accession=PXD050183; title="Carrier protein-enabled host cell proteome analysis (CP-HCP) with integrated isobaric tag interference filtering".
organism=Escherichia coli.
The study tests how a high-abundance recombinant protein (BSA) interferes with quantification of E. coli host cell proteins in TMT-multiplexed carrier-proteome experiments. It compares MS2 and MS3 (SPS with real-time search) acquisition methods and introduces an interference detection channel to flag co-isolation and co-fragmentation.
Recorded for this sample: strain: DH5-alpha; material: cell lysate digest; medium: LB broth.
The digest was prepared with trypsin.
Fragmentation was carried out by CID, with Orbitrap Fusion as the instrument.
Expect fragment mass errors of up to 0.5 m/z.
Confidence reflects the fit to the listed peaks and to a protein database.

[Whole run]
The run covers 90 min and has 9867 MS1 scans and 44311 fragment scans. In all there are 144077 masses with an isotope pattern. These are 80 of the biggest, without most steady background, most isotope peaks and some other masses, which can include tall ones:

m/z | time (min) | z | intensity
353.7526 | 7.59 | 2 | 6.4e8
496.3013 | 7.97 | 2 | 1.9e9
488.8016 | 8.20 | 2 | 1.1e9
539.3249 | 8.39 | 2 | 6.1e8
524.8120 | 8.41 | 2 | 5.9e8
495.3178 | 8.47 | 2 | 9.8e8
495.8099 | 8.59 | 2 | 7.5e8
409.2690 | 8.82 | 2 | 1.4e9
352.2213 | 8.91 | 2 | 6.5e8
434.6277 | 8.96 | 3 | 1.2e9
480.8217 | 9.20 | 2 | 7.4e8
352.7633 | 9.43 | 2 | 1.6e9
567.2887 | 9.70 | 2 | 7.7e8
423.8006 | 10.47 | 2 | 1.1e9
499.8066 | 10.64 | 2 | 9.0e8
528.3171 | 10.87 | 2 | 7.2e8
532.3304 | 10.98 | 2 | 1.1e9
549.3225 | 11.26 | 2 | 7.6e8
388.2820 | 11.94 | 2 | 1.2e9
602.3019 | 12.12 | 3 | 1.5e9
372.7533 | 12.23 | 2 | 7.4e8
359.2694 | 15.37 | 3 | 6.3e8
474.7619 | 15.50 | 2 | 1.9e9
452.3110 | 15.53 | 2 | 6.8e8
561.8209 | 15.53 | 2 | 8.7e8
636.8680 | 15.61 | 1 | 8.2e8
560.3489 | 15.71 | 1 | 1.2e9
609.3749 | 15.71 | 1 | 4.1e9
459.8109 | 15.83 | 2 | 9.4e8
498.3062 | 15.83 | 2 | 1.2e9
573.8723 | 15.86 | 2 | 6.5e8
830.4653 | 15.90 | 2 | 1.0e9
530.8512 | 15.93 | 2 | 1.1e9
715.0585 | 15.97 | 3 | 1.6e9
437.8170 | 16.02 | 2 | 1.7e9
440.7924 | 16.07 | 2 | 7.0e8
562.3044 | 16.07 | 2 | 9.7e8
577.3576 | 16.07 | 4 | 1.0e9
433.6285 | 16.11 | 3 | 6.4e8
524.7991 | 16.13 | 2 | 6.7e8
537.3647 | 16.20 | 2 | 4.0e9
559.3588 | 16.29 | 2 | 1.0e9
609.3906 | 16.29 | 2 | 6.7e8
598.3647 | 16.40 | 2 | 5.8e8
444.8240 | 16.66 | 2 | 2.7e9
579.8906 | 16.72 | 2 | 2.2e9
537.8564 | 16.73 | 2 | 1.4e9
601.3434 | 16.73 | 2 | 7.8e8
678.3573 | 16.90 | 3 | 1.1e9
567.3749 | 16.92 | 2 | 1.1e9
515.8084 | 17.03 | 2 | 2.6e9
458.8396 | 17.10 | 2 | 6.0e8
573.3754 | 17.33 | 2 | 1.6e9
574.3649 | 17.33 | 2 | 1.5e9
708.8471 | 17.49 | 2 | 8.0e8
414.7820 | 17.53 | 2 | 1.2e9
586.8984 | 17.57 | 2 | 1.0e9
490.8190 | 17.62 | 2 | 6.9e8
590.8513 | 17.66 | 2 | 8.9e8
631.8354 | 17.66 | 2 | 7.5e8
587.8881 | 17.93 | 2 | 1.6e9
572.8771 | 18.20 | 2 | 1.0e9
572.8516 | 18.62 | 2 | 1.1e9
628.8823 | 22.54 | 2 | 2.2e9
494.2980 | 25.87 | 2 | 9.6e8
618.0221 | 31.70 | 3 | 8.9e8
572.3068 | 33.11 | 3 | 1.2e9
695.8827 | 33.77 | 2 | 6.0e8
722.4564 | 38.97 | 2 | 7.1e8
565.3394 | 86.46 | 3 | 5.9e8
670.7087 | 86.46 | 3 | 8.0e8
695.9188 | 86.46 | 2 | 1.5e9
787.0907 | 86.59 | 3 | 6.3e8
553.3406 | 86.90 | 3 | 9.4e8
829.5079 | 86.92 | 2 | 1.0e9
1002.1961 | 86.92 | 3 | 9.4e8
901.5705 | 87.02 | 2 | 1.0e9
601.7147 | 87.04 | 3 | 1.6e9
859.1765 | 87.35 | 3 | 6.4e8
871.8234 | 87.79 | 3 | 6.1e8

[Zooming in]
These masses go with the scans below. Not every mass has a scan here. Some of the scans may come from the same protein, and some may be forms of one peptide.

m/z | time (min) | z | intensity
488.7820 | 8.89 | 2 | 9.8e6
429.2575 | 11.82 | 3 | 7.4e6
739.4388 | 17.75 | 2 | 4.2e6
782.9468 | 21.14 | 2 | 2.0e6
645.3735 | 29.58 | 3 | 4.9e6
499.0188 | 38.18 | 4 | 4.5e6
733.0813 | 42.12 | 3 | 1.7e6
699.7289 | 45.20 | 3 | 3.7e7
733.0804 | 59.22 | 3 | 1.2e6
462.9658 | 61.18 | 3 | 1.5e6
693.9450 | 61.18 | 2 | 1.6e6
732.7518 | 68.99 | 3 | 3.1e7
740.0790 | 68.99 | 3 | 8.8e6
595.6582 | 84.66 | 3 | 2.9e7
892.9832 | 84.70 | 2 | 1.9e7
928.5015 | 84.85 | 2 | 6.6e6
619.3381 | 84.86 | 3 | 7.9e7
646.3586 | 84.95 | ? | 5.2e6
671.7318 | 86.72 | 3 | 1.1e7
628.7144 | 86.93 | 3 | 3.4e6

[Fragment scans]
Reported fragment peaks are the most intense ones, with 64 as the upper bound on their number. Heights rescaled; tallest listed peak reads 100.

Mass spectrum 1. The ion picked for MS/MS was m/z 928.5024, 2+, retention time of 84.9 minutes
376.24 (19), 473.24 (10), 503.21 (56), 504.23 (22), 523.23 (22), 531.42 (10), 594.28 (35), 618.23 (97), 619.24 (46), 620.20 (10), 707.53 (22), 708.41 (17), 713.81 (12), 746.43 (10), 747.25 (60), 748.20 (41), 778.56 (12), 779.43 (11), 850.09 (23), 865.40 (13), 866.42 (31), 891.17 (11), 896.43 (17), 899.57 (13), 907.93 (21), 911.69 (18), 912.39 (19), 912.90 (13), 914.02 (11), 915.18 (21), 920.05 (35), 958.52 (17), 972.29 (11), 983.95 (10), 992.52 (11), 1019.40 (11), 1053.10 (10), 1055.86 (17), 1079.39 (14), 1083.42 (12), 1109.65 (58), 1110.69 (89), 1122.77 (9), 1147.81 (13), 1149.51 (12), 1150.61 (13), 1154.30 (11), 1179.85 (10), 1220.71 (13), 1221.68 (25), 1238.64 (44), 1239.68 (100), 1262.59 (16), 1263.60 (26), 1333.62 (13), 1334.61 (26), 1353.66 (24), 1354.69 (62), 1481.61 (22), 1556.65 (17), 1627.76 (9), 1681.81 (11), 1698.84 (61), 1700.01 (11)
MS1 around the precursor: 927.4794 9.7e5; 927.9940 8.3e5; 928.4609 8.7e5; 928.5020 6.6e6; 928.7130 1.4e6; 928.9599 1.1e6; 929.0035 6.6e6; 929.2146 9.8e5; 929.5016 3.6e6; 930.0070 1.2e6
Ranking:
1) [TMT6plex]-ASDDEPFSALAFK[TMT6plex] [99%]
From: Elongation factor G (fusA, P0A6N0)
Ion assignments: 376.24 = y1 | 523.23 = y2 | 594.28 = y3 | 707.53 = y4 | 865.40 = y6 | 1109.65 = y8 | 1238.64 = y9 | 1353.66 = y10 | 503.21 = b3 | 618.23 = b4 | 747.25 = b5 | 1149.51 = b9 | 1262.59 = b10 | 1333.62 = b11 | 778.56 = y5 or y12++ | 504.23 = b3 isotope | 619.24 = b4 isotope

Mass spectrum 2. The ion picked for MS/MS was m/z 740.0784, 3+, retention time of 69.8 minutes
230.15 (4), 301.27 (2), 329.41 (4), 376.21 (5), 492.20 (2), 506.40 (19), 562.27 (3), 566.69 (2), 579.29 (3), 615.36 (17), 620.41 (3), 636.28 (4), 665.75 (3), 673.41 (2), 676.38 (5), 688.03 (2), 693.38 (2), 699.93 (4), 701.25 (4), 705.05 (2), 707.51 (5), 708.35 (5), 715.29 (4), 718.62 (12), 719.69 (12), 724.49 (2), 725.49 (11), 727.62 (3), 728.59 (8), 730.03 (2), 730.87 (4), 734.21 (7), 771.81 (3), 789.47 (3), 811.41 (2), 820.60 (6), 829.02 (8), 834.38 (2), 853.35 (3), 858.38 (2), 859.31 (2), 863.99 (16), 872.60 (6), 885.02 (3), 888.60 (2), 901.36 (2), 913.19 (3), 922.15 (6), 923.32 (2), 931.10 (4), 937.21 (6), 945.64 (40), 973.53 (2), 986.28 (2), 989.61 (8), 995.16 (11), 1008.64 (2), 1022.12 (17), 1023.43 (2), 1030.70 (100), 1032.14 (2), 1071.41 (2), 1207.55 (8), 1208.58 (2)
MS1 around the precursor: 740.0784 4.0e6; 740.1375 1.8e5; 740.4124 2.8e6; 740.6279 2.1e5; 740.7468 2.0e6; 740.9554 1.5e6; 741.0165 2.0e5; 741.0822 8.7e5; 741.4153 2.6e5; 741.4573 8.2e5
Ranking:
1) [TMT6plex]-VYSGVVNSGDTVLNSVK[TMT6plex] plus a sodium ion in place of a proton (+21.982 Da), site not determined [90%]
From: Elongation factor G (fusA, P0A6N0)
Ion assignments: 376.21 = y1 | 562.27 = y3 | 676.38 = y4 | 789.47 = y5 | 989.61 = y7 | 863.99 = y15++ | 945.64 = y16++ | 492.20 = b2 | 579.29 = b3 | 636.28 = b4 | 615.36 = b10++ | 665.75 = b11++ | 715.29 = b12++ | 829.02 = b14++ | 872.60 = b15++ | 922.15 = b16++ | 301.27 = a1

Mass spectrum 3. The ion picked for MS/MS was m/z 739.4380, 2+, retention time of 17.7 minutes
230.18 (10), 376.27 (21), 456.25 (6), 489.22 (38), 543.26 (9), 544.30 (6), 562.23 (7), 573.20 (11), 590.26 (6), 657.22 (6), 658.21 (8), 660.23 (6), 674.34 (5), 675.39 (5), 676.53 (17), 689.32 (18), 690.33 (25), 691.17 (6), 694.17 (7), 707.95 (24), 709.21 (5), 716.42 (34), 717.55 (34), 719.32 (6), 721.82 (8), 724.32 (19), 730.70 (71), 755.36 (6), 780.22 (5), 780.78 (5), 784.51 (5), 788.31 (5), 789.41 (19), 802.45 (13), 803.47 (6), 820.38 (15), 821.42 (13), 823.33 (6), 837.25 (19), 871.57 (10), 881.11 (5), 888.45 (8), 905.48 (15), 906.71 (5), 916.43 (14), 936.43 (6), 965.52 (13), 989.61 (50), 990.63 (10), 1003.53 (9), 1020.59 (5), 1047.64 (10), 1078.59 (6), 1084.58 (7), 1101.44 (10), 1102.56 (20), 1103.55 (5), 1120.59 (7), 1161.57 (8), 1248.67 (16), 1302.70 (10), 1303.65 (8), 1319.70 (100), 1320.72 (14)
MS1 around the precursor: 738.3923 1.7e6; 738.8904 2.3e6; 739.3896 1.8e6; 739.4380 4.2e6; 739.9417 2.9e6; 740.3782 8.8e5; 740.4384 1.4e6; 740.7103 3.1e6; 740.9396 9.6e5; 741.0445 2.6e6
Relative to scan 2, this peptide measures about 740.35 Da lighter. The peaks in common include scan 2's y1, y4, y5 and y7.
Ranking:
1) [TMT6plex]-SGDTVLNSVK[TMT6plex] [99%]
From: Elongation factor G (fusA, P0A6N0)
Ion assignments: 376.27 = y1 | 676.53 = y4 | 789.41 = y5 | 989.61 = y7 | 1161.57 = y9 | 489.22 = b3 | 590.26 = b4 | 689.32 = b5 | 802.45 = b6 | 916.43 = b7 | 1003.53 = b8 | 1102.56 = b9 | 871.57 = y6-NH3 | 573.20 = b4-NH3 | 784.51 = b6-H2O | 1084.58 = b9-H2O | 730.70 = parent-H2O++ | 803.47 = b6 isotope | 990.63 = y7 isotope | 1103.55 = b9 isotope

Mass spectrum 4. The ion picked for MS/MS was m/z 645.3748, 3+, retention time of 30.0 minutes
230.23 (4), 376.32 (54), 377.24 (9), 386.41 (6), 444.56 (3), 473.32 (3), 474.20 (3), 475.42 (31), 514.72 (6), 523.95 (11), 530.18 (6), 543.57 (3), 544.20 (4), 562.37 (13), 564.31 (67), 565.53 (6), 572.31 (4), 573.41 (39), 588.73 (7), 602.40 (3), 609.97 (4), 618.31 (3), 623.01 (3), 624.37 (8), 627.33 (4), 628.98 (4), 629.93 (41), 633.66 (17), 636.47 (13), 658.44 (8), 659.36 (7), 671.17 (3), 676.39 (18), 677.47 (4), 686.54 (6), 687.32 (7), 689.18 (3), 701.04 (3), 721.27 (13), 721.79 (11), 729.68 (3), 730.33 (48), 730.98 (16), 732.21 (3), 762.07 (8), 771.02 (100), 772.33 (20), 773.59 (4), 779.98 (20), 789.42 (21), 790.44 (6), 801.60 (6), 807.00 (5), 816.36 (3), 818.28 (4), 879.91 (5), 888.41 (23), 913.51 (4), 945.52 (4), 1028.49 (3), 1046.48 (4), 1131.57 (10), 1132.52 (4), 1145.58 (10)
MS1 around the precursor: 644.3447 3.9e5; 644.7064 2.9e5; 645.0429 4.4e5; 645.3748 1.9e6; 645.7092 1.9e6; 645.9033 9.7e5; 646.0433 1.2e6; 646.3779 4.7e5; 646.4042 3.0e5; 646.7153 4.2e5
Against scan 3, the neutral mass is about 456.24 Da heavier. The peaks in common include that scan's y1, y4 and y5. Shifted by that mass: that scan's b3 to 945.52 (b8 here), b4 to 1046.48 (b9 here), b5 to 1145.58 (b10 here).
Ranking:
1) [TMT6plex]-SGVVNSGDTVLNSVK[TMT6plex] [99%]
From: Elongation factor G (fusA, P0A6N0)
Ion assignments: 376.32 = y1 | 475.42 = y2 | 562.37 = y3 | 676.39 = y4 | 789.42 = y5 | 888.41 = y6 | 572.31 = b4 | 686.54 = b5 | 773.59 = b6 | 945.52 = b8 | 1046.48 = b9 | 523.95 = b9++ | 1145.58 = b10 | 573.41 = b10++ | 629.93 = b11++ | 730.33 = b13++ | 779.98 = b14++ | 1028.49 = b9-H2O | 564.31 = b10-H2O++ | 721.27 = b13-H2O++ | 771.02 = b14-H2O++ | 377.24 = y1 isotope | 677.47 = y4 isotope | 790.44 = y5 isotope

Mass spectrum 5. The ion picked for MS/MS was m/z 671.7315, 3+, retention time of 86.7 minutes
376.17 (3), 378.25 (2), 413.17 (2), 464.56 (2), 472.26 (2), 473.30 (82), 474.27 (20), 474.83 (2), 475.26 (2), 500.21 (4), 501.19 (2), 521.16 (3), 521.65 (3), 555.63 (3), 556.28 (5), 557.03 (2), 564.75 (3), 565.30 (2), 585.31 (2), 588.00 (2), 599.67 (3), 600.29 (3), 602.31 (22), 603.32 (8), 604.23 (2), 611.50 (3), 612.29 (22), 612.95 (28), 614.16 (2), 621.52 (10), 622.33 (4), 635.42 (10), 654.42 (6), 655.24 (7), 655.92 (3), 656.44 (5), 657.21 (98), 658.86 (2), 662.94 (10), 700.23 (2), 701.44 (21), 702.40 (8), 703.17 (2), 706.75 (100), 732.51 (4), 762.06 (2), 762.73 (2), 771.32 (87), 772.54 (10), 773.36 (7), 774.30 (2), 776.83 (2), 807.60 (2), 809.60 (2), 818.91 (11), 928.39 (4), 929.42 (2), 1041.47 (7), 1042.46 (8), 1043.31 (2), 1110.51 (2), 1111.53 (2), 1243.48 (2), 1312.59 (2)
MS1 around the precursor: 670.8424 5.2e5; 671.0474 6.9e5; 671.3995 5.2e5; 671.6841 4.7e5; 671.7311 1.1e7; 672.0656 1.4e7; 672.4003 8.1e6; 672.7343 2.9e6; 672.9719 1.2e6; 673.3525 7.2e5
Ranking:
1) [TMT6plex]-EFPEPVISIAVEPK[TMT6plex] [99%]
From: Elongation factor G (fusA, P0A6N0)
Ion assignments: 376.17 = y1 | 473.30 = y2 | 602.31 = y3 | 701.44 = y4 | 732.51 = b4 | 928.39 = b6 | 1041.47 = b7 | 564.75 = b8++ | 621.52 = b9++ | 657.21 = b10++ | 706.75 = b11++ | 771.32 = b12++ | 612.29 = b9-H2O++ | 762.06 = b12-H2O++ | 474.27 = y2 isotope | 702.40 = y4 isotope | 929.42 = b6 isotope

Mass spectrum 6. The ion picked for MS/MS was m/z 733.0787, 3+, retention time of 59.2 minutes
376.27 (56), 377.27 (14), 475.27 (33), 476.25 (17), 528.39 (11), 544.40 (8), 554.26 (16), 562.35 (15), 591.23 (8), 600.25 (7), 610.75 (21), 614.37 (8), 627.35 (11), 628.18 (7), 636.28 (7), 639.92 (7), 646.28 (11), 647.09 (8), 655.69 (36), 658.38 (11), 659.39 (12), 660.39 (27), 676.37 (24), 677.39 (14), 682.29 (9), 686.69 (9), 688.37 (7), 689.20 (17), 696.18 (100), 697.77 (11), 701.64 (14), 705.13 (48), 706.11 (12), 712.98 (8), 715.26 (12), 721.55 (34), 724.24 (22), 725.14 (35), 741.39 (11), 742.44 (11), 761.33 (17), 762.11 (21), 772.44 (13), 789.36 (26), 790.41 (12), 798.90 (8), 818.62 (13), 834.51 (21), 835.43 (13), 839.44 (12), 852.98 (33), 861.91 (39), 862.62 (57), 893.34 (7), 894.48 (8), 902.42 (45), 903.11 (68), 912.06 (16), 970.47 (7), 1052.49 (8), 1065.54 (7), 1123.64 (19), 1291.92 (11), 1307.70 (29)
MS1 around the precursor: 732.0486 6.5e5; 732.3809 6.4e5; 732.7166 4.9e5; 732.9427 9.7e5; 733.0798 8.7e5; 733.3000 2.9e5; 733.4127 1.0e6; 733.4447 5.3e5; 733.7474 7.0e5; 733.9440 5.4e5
Compared with scan 2, the neutral mass is about 21.00 Da lighter. Shared peaks include scan 2's b4, y1, y3, y4 and y5. Shifted by that mass, divided by the ion's charge: that scan's b11++ to 655.69, b12++ to 705.13, b14++ to 818.62, b15++ to 861.91.
Ranking:
1) [TMT6plex]-VYSGVVN[Deamidated]SGDTVLNSVK[TMT6plex] [90%]
From: Elongation factor G (fusA, P0A6N0)
Ion assignments: 376.27 = y1 | 475.27 = y2 | 562.35 = y3 | 676.37 = y4 | 789.36 = y5 | 682.29 = y11++ | 636.28 = b4 | 834.51 = b6 | 655.69 = b11++ | 705.13 = b12++ | 761.33 = b13++ | 818.62 = b14++ | 861.91 = b15++ | 658.38 = y4-H2O | 659.39 = y4-NH3 | 646.28 = b11-H2O++ | 852.98 = b15-H2O++ | 902.42 = b16-H2O++ | 1065.54 = a9 | 772.44 = y5-NH3 or y13-H2O++ | 377.27 = y1 isotope | 790.41 = y5 isotope | 835.43 = b6 isotope

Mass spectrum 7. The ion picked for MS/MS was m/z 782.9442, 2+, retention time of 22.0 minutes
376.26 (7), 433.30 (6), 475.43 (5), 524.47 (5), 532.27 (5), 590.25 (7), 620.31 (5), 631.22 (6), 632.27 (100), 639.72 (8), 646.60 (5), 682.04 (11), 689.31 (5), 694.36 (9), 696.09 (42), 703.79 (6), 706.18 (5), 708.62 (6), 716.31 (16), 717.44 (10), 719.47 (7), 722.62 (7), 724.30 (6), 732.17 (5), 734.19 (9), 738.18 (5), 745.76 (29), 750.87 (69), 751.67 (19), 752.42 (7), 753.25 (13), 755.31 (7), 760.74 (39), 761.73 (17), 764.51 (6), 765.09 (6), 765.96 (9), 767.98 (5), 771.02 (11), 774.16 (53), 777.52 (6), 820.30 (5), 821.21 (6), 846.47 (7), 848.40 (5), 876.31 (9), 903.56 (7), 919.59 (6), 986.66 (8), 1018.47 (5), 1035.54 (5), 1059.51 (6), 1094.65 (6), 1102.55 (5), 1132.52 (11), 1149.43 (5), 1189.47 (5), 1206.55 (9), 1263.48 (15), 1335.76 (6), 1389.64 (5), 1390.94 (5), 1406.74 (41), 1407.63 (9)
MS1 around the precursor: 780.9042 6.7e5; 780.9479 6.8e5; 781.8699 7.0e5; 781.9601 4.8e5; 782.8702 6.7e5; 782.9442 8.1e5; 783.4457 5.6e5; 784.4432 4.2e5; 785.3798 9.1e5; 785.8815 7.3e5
Ranking:
1) [TMT6plex]-EFNVEANVGK[TMT6plex] [90%]
From: Elongation factor G (fusA, P0A6N0)
Ion assignments: 376.26 = y1 | 433.30 = y2 | 532.27 = y3 | 846.47 = y6 | 1059.51 = y8 | 1206.55 = y9 | 620.31 = b3 | 719.47 = b4 | 848.40 = b5 | 919.59 = b6 | 1132.52 = b8 | 1189.47 = b9 | 774.16 = parent-H2O++

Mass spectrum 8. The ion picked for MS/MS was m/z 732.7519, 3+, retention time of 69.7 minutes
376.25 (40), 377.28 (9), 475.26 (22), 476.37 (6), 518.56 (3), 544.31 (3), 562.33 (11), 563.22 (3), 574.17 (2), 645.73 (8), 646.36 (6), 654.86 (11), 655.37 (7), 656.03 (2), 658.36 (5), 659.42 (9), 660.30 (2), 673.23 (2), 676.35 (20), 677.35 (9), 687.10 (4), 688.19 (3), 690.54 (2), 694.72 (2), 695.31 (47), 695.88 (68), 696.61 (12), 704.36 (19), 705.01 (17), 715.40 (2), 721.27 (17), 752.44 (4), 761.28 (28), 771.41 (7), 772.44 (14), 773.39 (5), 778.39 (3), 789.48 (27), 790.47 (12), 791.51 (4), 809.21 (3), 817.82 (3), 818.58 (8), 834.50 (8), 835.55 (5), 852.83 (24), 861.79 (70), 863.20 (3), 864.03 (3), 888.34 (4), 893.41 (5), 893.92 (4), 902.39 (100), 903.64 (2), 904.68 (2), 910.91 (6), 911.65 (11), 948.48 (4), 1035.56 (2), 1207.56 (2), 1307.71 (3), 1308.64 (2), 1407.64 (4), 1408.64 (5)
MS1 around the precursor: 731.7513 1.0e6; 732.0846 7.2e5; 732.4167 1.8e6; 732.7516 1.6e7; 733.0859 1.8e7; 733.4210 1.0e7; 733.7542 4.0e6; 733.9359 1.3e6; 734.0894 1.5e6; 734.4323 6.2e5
Compared with scan 6, the neutral mass is about 0.98 Da lighter. The peaks in common include scan 6's b6, b13++, b15++, y1, y2, y3, y4 and y5.
Ranking:
1) [TMT6plex]-VYSGVVNSGDTVLNSVK[TMT6plex] [99%]
From: Elongation factor G (fusA, P0A6N0)
Ion assignments: 376.25 = y1 | 475.26 = y2 | 562.33 = y3 | 676.35 = y4 | 789.48 = y5 | 834.50 = b6 | 948.48 = b7 | 1035.56 = b8 | 1207.56 = b10 | 1308.64 = b11 | 654.86 = b11++ | 1407.64 = b12 | 704.36 = b12++ | 761.28 = b13++ | 817.82 = b14++ | 861.79 = b15++ | 910.91 = b16++ | 658.36 = y4-H2O | 659.42 = y4-NH3 | 771.41 = y5-H2O | 695.31 = b12-H2O++ | 772.44 = y5-NH3 or y13-NH3++ | 852.83 = y15++ or b15-H2O++ | 377.28 = y1 isotope | 476.37 = y2 isotope | 563.22 = y3 isotope | 660.30 = y4-NH3 isotope | 677.35 = y4 isotope | 790.47 = y5 isotope | 835.55 = b6 isotope

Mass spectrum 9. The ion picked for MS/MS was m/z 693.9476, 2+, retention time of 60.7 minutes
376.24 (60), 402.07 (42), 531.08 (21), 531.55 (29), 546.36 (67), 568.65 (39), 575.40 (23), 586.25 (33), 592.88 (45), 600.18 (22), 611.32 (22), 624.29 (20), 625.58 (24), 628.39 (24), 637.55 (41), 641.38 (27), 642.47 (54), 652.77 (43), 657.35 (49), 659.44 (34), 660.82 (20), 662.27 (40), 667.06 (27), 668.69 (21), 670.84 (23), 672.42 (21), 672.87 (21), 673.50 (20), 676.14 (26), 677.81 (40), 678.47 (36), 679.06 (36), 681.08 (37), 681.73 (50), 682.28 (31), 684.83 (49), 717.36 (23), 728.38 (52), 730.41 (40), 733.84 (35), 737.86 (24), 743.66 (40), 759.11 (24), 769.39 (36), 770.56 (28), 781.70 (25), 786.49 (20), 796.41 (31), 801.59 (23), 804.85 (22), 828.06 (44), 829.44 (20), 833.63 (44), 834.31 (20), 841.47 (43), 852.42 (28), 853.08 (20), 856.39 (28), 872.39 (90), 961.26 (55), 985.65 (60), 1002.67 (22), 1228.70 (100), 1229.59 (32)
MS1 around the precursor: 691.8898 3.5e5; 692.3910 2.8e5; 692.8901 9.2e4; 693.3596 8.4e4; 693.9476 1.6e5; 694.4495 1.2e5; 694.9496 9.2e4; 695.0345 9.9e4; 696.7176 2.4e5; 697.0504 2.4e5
Ranking:
1) [TMT6plex]-GDIAAAIGLK[TMT6plex] [99%]
From: Elongation factor G (fusA, P0A6N0)
Ion assignments: 376.24 = y1 | 546.36 = y3 | 659.44 = y4 | 730.41 = y5 | 801.59 = y6 | 872.39 = y7 | 985.65 = y8 | 402.07 = b2 | 586.25 = b4 | 657.35 = b5 | 728.38 = b6 | 841.47 = b7 | 641.38 = y4-H2O | 684.83 = parent-H2O++

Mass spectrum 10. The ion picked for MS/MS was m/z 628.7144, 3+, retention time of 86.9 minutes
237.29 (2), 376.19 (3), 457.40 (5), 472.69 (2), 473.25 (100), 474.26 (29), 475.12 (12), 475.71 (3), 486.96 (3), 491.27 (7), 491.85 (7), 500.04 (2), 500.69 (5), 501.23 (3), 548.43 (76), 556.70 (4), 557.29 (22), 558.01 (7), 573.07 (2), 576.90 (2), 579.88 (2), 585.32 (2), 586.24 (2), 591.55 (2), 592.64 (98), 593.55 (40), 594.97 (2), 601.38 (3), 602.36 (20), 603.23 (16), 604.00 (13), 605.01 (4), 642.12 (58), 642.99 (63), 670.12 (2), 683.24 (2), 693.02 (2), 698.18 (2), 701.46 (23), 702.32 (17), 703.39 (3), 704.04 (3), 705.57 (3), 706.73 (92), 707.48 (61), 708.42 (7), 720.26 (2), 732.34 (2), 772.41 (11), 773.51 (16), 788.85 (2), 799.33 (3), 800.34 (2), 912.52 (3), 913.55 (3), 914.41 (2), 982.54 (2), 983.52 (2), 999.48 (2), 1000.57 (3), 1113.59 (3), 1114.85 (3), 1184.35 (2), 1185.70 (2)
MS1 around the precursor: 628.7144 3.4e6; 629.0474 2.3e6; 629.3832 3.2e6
Relative to scan 5, the neutral mass is about 129.05 Da lighter. The peaks in common include scan 5's y1, y2, y3 and y4. Shifted by that mass, divided by the ion's charge: scan 5's b6 to 799.33 (b5 here), b7 to 912.52 (b6 here), b9++ to 557.29 (b8++ here), b11++ to 642.12 (b10++ here), b12++ to 706.73 (b11++ here).
Ranking:
1) [TMT6plex]-FPEPVISIAVEPK[TMT6plex] [99%]
From: Elongation factor G (fusA, P0A6N0)
Ion assignments: 376.19 = y1 | 473.25 = y2 | 602.36 = y3 | 701.46 = y4 | 772.41 = y5 | 486.96 = y7++ | 799.33 = b5 | 912.52 = b6 | 999.48 = b7 | 557.29 = b8++ | 642.12 = b10++ | 706.73 = b11++ | 491.27 = b7-H2O++ | 592.64 = b9++ or y9++

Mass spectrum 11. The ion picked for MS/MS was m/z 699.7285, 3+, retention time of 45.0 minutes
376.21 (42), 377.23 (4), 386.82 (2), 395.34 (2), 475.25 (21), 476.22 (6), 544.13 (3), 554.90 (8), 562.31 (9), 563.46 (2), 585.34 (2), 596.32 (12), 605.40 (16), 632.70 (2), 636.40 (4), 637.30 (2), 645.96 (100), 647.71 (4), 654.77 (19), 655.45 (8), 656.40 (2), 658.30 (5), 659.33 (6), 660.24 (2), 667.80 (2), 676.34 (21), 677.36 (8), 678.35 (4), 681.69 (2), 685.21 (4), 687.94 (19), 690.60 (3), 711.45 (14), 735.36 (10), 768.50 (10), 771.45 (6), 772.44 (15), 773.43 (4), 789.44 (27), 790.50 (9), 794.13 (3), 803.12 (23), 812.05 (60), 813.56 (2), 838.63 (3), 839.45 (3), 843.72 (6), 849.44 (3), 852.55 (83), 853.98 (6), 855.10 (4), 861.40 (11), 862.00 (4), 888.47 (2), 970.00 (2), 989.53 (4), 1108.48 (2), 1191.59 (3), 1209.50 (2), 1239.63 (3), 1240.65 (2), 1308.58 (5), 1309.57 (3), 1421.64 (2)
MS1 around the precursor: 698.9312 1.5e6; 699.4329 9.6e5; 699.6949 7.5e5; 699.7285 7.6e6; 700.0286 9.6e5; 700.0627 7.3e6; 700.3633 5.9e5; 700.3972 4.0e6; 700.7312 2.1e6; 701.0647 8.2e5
Against scan 8, this peptide measures about 99.07 Da lighter. Shared peaks include scan 8's y1, y2, y3, y4 and y5. Moved by the same mass, divided by the ion's charge: that scan's b6 to 735.36 (b5 here), b7 to 849.44 (b6 here), b10 to 1108.48 (b9 here), b11 to 1209.50 (b10 here), b11++ to 605.40 (b10++ here).
Ranking:
1) [TMT6plex]-YSGVVNSGDTVLNSVK[TMT6plex] [99%]
From: Elongation factor G (fusA, P0A6N0)
Ion assignments: 376.21 = y1 | 475.25 = y2 | 562.31 = y3 | 676.34 = y4 | 789.44 = y5 | 395.34 = y5++ | 888.47 = y6 | 989.53 = y7 | 636.40 = b4 | 735.36 = b5 | 849.44 = b6 | 1108.48 = b9 | 554.90 = b9++ | 1209.50 = b10 | 605.40 = b10++ | 1308.58 = b11 | 654.77 = b11++ | 1421.64 = b12 | 711.45 = b12++ | 768.50 = b13++ | 812.05 = b14++ | 861.40 = b15++ | 658.30 = y4-H2O | 659.33 = y4-NH3 | 771.45 = y5-H2O | 1191.59 = b10-H2O | 596.32 = b10-H2O++ | 645.96 = b11-H2O++ | 803.12 = b14-H2O++ | 852.55 = b15-H2O++ | 377.23 = y1 isotope | 476.22 = y2 isotope | 563.46 = y3 isotope | 637.30 = b4 isotope | 660.24 = y4-NH3 isotope | 677.36 = y4 isotope | 790.50 = y5 isotope | 1309.57 = b11 isotope

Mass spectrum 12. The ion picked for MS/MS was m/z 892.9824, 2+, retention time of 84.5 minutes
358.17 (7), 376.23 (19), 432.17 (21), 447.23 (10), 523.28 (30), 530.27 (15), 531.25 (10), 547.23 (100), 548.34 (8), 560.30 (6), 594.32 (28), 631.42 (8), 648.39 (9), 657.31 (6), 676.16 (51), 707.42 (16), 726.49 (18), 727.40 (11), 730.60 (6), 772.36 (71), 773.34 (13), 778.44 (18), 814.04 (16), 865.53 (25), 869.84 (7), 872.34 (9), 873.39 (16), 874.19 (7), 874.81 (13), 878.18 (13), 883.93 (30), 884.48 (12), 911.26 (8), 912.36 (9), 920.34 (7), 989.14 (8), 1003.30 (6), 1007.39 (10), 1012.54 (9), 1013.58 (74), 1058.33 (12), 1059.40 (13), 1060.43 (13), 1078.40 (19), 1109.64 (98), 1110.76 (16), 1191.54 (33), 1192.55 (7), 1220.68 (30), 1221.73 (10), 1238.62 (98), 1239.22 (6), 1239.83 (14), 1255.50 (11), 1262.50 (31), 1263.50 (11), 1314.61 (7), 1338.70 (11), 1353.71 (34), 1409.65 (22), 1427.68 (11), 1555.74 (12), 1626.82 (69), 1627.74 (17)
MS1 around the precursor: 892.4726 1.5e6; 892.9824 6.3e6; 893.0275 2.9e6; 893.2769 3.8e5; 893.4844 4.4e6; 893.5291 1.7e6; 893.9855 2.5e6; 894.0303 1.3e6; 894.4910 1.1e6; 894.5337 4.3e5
Relative to scan 1, the neutral mass is about 71.04 Da lighter. Shared peaks include that scan's y1, y2, y3, y4, y6, y8, y9 and y10. Shifted by that mass: scan 1's b3 to 432.17 (b2 here), b4 to 547.23 (b3 here), b5 to 676.16 (b4 here), b9 to 1078.40 (b8 here), b10 to 1191.54 (b9 here).
Ranking:
1) [TMT6plex]-SDDEPFSALAFK[TMT6plex] [99%]
From: Elongation factor G (fusA, P0A6N0)
Ion assignments: 376.23 = y1 | 523.28 = y2 | 594.32 = y3 | 707.42 = y4 | 778.44 = y5 | 865.53 = y6 | 1012.54 = y7 | 1109.64 = y8 | 1238.62 = y9 | 1353.71 = y10 | 432.17 = b2 | 547.23 = b3 | 676.16 = b4 | 773.34 = b5 | 920.34 = b6 | 1007.39 = b7 | 1078.40 = b8 | 1191.54 = b9 | 1262.50 = b10 | 1409.65 = b11 | 358.17 = y1-H2O | 883.93 = parent-H2O++ | 548.34 = b3 isotope | 1110.76 = y8 isotope | 1192.55 = b9 isotope | 1263.50 = b10 isotope

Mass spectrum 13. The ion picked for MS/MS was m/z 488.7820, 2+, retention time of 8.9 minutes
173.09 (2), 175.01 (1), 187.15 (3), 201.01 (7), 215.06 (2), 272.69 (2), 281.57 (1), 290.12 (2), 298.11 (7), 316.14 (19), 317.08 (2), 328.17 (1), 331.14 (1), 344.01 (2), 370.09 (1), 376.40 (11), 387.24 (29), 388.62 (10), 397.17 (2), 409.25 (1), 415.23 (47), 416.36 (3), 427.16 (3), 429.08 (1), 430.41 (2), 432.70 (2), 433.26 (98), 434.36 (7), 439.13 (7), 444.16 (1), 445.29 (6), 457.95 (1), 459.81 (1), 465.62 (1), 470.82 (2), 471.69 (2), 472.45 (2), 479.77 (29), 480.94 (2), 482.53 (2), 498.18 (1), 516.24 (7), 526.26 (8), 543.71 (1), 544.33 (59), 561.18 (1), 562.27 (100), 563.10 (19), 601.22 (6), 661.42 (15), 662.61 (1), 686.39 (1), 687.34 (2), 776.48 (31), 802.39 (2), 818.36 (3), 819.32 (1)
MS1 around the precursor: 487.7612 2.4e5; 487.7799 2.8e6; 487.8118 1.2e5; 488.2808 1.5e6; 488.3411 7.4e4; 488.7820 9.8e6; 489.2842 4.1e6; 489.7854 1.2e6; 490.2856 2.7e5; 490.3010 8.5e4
Ranking:
1) VTDVEGK[TMT6plex] [99%]
From: Elongation factor G (fusA, P0A6N0)
Ion assignments: 376.40 = y1 | 433.26 = y2 | 562.27 = y3 | 661.42 = y4 | 776.48 = y5 | 388.62 = y5++ | 201.01 = b2 | 316.14 = b3 | 415.23 = b4 | 544.33 = b5 | 601.22 = b6 | 298.11 = b3-H2O | 526.26 = b5-H2O | 173.09 = a2 | 387.24 = a4 | 516.24 = a5 | 479.77 = parent-H2O++ | 434.36 = y2 isotope | 563.10 = y3 isotope | 662.61 = y4 isotope

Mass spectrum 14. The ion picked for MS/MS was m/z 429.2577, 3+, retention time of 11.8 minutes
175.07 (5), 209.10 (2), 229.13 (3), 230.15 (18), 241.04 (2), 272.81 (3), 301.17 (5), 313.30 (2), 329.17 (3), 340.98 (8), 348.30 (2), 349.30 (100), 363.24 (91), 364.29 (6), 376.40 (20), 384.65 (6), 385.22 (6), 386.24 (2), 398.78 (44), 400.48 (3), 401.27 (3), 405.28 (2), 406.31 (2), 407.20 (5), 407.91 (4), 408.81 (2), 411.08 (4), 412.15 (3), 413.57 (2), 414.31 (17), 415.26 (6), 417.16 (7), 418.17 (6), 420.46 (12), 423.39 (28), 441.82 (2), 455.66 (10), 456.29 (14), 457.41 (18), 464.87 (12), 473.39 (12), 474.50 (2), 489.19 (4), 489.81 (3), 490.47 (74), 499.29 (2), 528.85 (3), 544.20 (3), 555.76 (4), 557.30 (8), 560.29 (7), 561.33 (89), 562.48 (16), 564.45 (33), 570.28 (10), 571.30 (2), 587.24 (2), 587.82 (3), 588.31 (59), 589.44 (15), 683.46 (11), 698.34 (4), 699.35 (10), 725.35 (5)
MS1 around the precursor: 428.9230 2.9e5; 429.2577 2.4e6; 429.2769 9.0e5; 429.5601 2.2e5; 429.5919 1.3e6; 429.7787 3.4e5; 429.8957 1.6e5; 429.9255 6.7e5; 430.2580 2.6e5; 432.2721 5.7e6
Ranking:
1) [TMT6plex]-VQMHANK[TMT6plex] [99%]
From: Elongation factor G (fusA, P0A6N0)
Ion assignments: 376.40 = y1 | 490.47 = y2 | 561.33 = y3 | 457.41 = b2 | 588.31 = b3 | 725.35 = b4 | 363.24 = b4++ | 398.78 = b5++ | 455.66 = b6++ | 473.39 = y2-NH3 | 570.28 = b3-H2O | 423.39 = parent-H2O+++ | 474.50 = y2-NH3 isotope | 562.48 = y3 isotope | 571.30 = b3-H2O isotope | 589.44 = b3 isotope

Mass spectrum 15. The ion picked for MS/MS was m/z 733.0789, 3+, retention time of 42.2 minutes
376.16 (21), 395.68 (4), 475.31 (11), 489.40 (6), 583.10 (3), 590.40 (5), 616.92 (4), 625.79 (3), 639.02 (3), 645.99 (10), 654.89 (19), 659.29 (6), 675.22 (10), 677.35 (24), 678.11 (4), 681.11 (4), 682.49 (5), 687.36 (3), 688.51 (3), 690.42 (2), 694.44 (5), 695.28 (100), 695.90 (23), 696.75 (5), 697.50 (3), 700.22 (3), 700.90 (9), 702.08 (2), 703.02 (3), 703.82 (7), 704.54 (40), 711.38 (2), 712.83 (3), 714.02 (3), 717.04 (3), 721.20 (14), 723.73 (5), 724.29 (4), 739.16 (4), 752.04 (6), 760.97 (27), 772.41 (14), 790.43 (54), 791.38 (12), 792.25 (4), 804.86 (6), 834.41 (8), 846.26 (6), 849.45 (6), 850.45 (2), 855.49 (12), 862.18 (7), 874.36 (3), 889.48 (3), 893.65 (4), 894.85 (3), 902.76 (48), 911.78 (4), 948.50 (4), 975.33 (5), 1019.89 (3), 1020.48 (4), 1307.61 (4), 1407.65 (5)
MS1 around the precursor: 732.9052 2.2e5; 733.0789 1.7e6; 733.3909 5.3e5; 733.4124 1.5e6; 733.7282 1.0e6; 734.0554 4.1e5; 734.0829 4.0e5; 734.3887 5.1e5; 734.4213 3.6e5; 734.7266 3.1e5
Same precursor as scan 6, but 17 min earlier. A modification may sit on another residue here, which would move the fragments between the two sites. Shared peaks include that scan's b6, b13++, y1, y2 and y11++.
Ranking:
1) [TMT6plex]-VYSGVVNSGDTVLN[Deamidated]SVK[TMT6plex] [85%]
From: Elongation factor G (fusA, P0A6N0)
Ion assignments: 376.16 = y1 | 475.31 = y2 | 677.35 = y4 | 790.43 = y5 | 395.68 = y5++ | 889.48 = y6 | 682.49 = y11++ | 834.41 = b6 | 948.50 = b7 | 654.89 = b11++ | 1407.65 = b12 | 704.54 = b12++ | 760.97 = b13++ | 645.99 = b11-H2O++ | 695.28 = b12-H2O++ | 902.76 = b16-H2O++ | 772.41 = y5-H2O or y13-H2O++ | 791.38 = y5 isotope

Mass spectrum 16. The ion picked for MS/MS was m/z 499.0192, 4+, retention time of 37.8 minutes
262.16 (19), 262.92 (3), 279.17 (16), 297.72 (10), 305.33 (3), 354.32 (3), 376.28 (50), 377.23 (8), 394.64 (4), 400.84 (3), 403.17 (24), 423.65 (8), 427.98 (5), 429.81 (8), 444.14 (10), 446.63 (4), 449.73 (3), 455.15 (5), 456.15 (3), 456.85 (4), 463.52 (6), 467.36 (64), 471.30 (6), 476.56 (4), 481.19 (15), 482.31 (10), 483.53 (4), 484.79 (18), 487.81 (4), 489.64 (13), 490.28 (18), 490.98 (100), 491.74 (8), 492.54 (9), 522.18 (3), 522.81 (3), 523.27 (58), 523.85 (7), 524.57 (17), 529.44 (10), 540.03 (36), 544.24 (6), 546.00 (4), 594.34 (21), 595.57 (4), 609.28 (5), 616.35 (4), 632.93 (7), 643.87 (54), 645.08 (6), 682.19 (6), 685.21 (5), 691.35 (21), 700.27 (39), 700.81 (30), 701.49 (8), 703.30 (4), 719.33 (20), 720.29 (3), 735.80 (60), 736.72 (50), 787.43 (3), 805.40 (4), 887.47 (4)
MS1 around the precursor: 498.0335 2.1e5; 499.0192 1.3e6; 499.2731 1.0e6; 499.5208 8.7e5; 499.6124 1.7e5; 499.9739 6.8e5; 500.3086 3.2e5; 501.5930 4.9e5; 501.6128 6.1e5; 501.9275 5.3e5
Against scan 1, this peptide measures about 137.06 Da heavier. The peaks in common include scan 1's y1, y2 and y3.
Ranking:
1) [TMT6plex]-HASDDEPFSALAFK[TMT6plex] [90%]
From: Elongation factor G (fusA, P0A6N0)
Ion assignments: 376.28 = y1 | 523.27 = y2 | 262.16 = y2++ | 594.34 = y3 | 297.72 = y3++ | 490.98 = b7++ | 643.87 = b10++ | 700.27 = b11++ | 735.80 = b12++ | 691.35 = b11-H2O++ | 377.23 = y1 isotope

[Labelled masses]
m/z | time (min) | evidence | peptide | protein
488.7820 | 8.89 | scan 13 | VTDVEGK[TMT6plex] | fusA
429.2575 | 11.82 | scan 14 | [TMT6plex]-VQMHANK[TMT6plex] | fusA
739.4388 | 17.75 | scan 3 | [TMT6plex]-SGDTVLNSVK[TMT6plex] | fusA
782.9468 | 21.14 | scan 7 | [TMT6plex]-EFNVEANVGK[TMT6plex] | fusA
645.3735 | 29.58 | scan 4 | [TMT6plex]-SGVVNSGDTVLNSVK[TMT6plex] | fusA
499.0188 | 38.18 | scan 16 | [TMT6plex]-HASDDEPFSALAFK[TMT6plex] | fusA
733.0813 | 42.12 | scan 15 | [TMT6plex]-VYSGVVNSGDTVLN[Deamidated]SVK[TMT6plex] | fusA
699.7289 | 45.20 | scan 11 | [TMT6plex]-YSGVVNSGDTVLNSVK[TMT6plex] | fusA
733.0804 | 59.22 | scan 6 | [TMT6plex]-VYSGVVN[Deamidated]SGDTVLNSVK[TMT6plex] | fusA
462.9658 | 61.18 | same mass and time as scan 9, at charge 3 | [TMT6plex]-GDIAAAIGLK[TMT6plex] | fusA
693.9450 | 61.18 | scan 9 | [TMT6plex]-GDIAAAIGLK[TMT6plex] | fusA
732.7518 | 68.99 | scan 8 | [TMT6plex]-VYSGVVNSGDTVLNSVK[TMT6plex] | fusA
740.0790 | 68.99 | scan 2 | [TMT6plex]-VYSGVVNSGDTVLNSVK[TMT6plex] + a sodium ion in place of a proton (+21.982 Da) (site open) | fusA
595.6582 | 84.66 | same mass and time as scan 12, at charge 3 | [TMT6plex]-SDDEPFSALAFK[TMT6plex] | fusA
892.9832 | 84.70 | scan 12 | [TMT6plex]-SDDEPFSALAFK[TMT6plex] | fusA
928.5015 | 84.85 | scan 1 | [TMT6plex]-ASDDEPFSALAFK[TMT6plex] | fusA
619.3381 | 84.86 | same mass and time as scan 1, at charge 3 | [TMT6plex]-ASDDEPFSALAFK[TMT6plex] | fusA
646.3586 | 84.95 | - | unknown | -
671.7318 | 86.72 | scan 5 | [TMT6plex]-EFPEPVISIAVEPK[TMT6plex] | fusA
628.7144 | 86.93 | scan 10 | [TMT6plex]-FPEPVISIAVEPK[TMT6plex] | fusA

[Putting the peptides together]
- Scans 1, 2, 3, 4, 5, 6, 7, 8, 9, 10, 11, 12, 13, 14, 15 and 16: 13 peptides of Elongation factor G (fusA, P0A6N0). These scans cover residues 310-323, 338-354, 364-370, 380-389, 410-423, 476-485 and 498-504 of its 704 residues.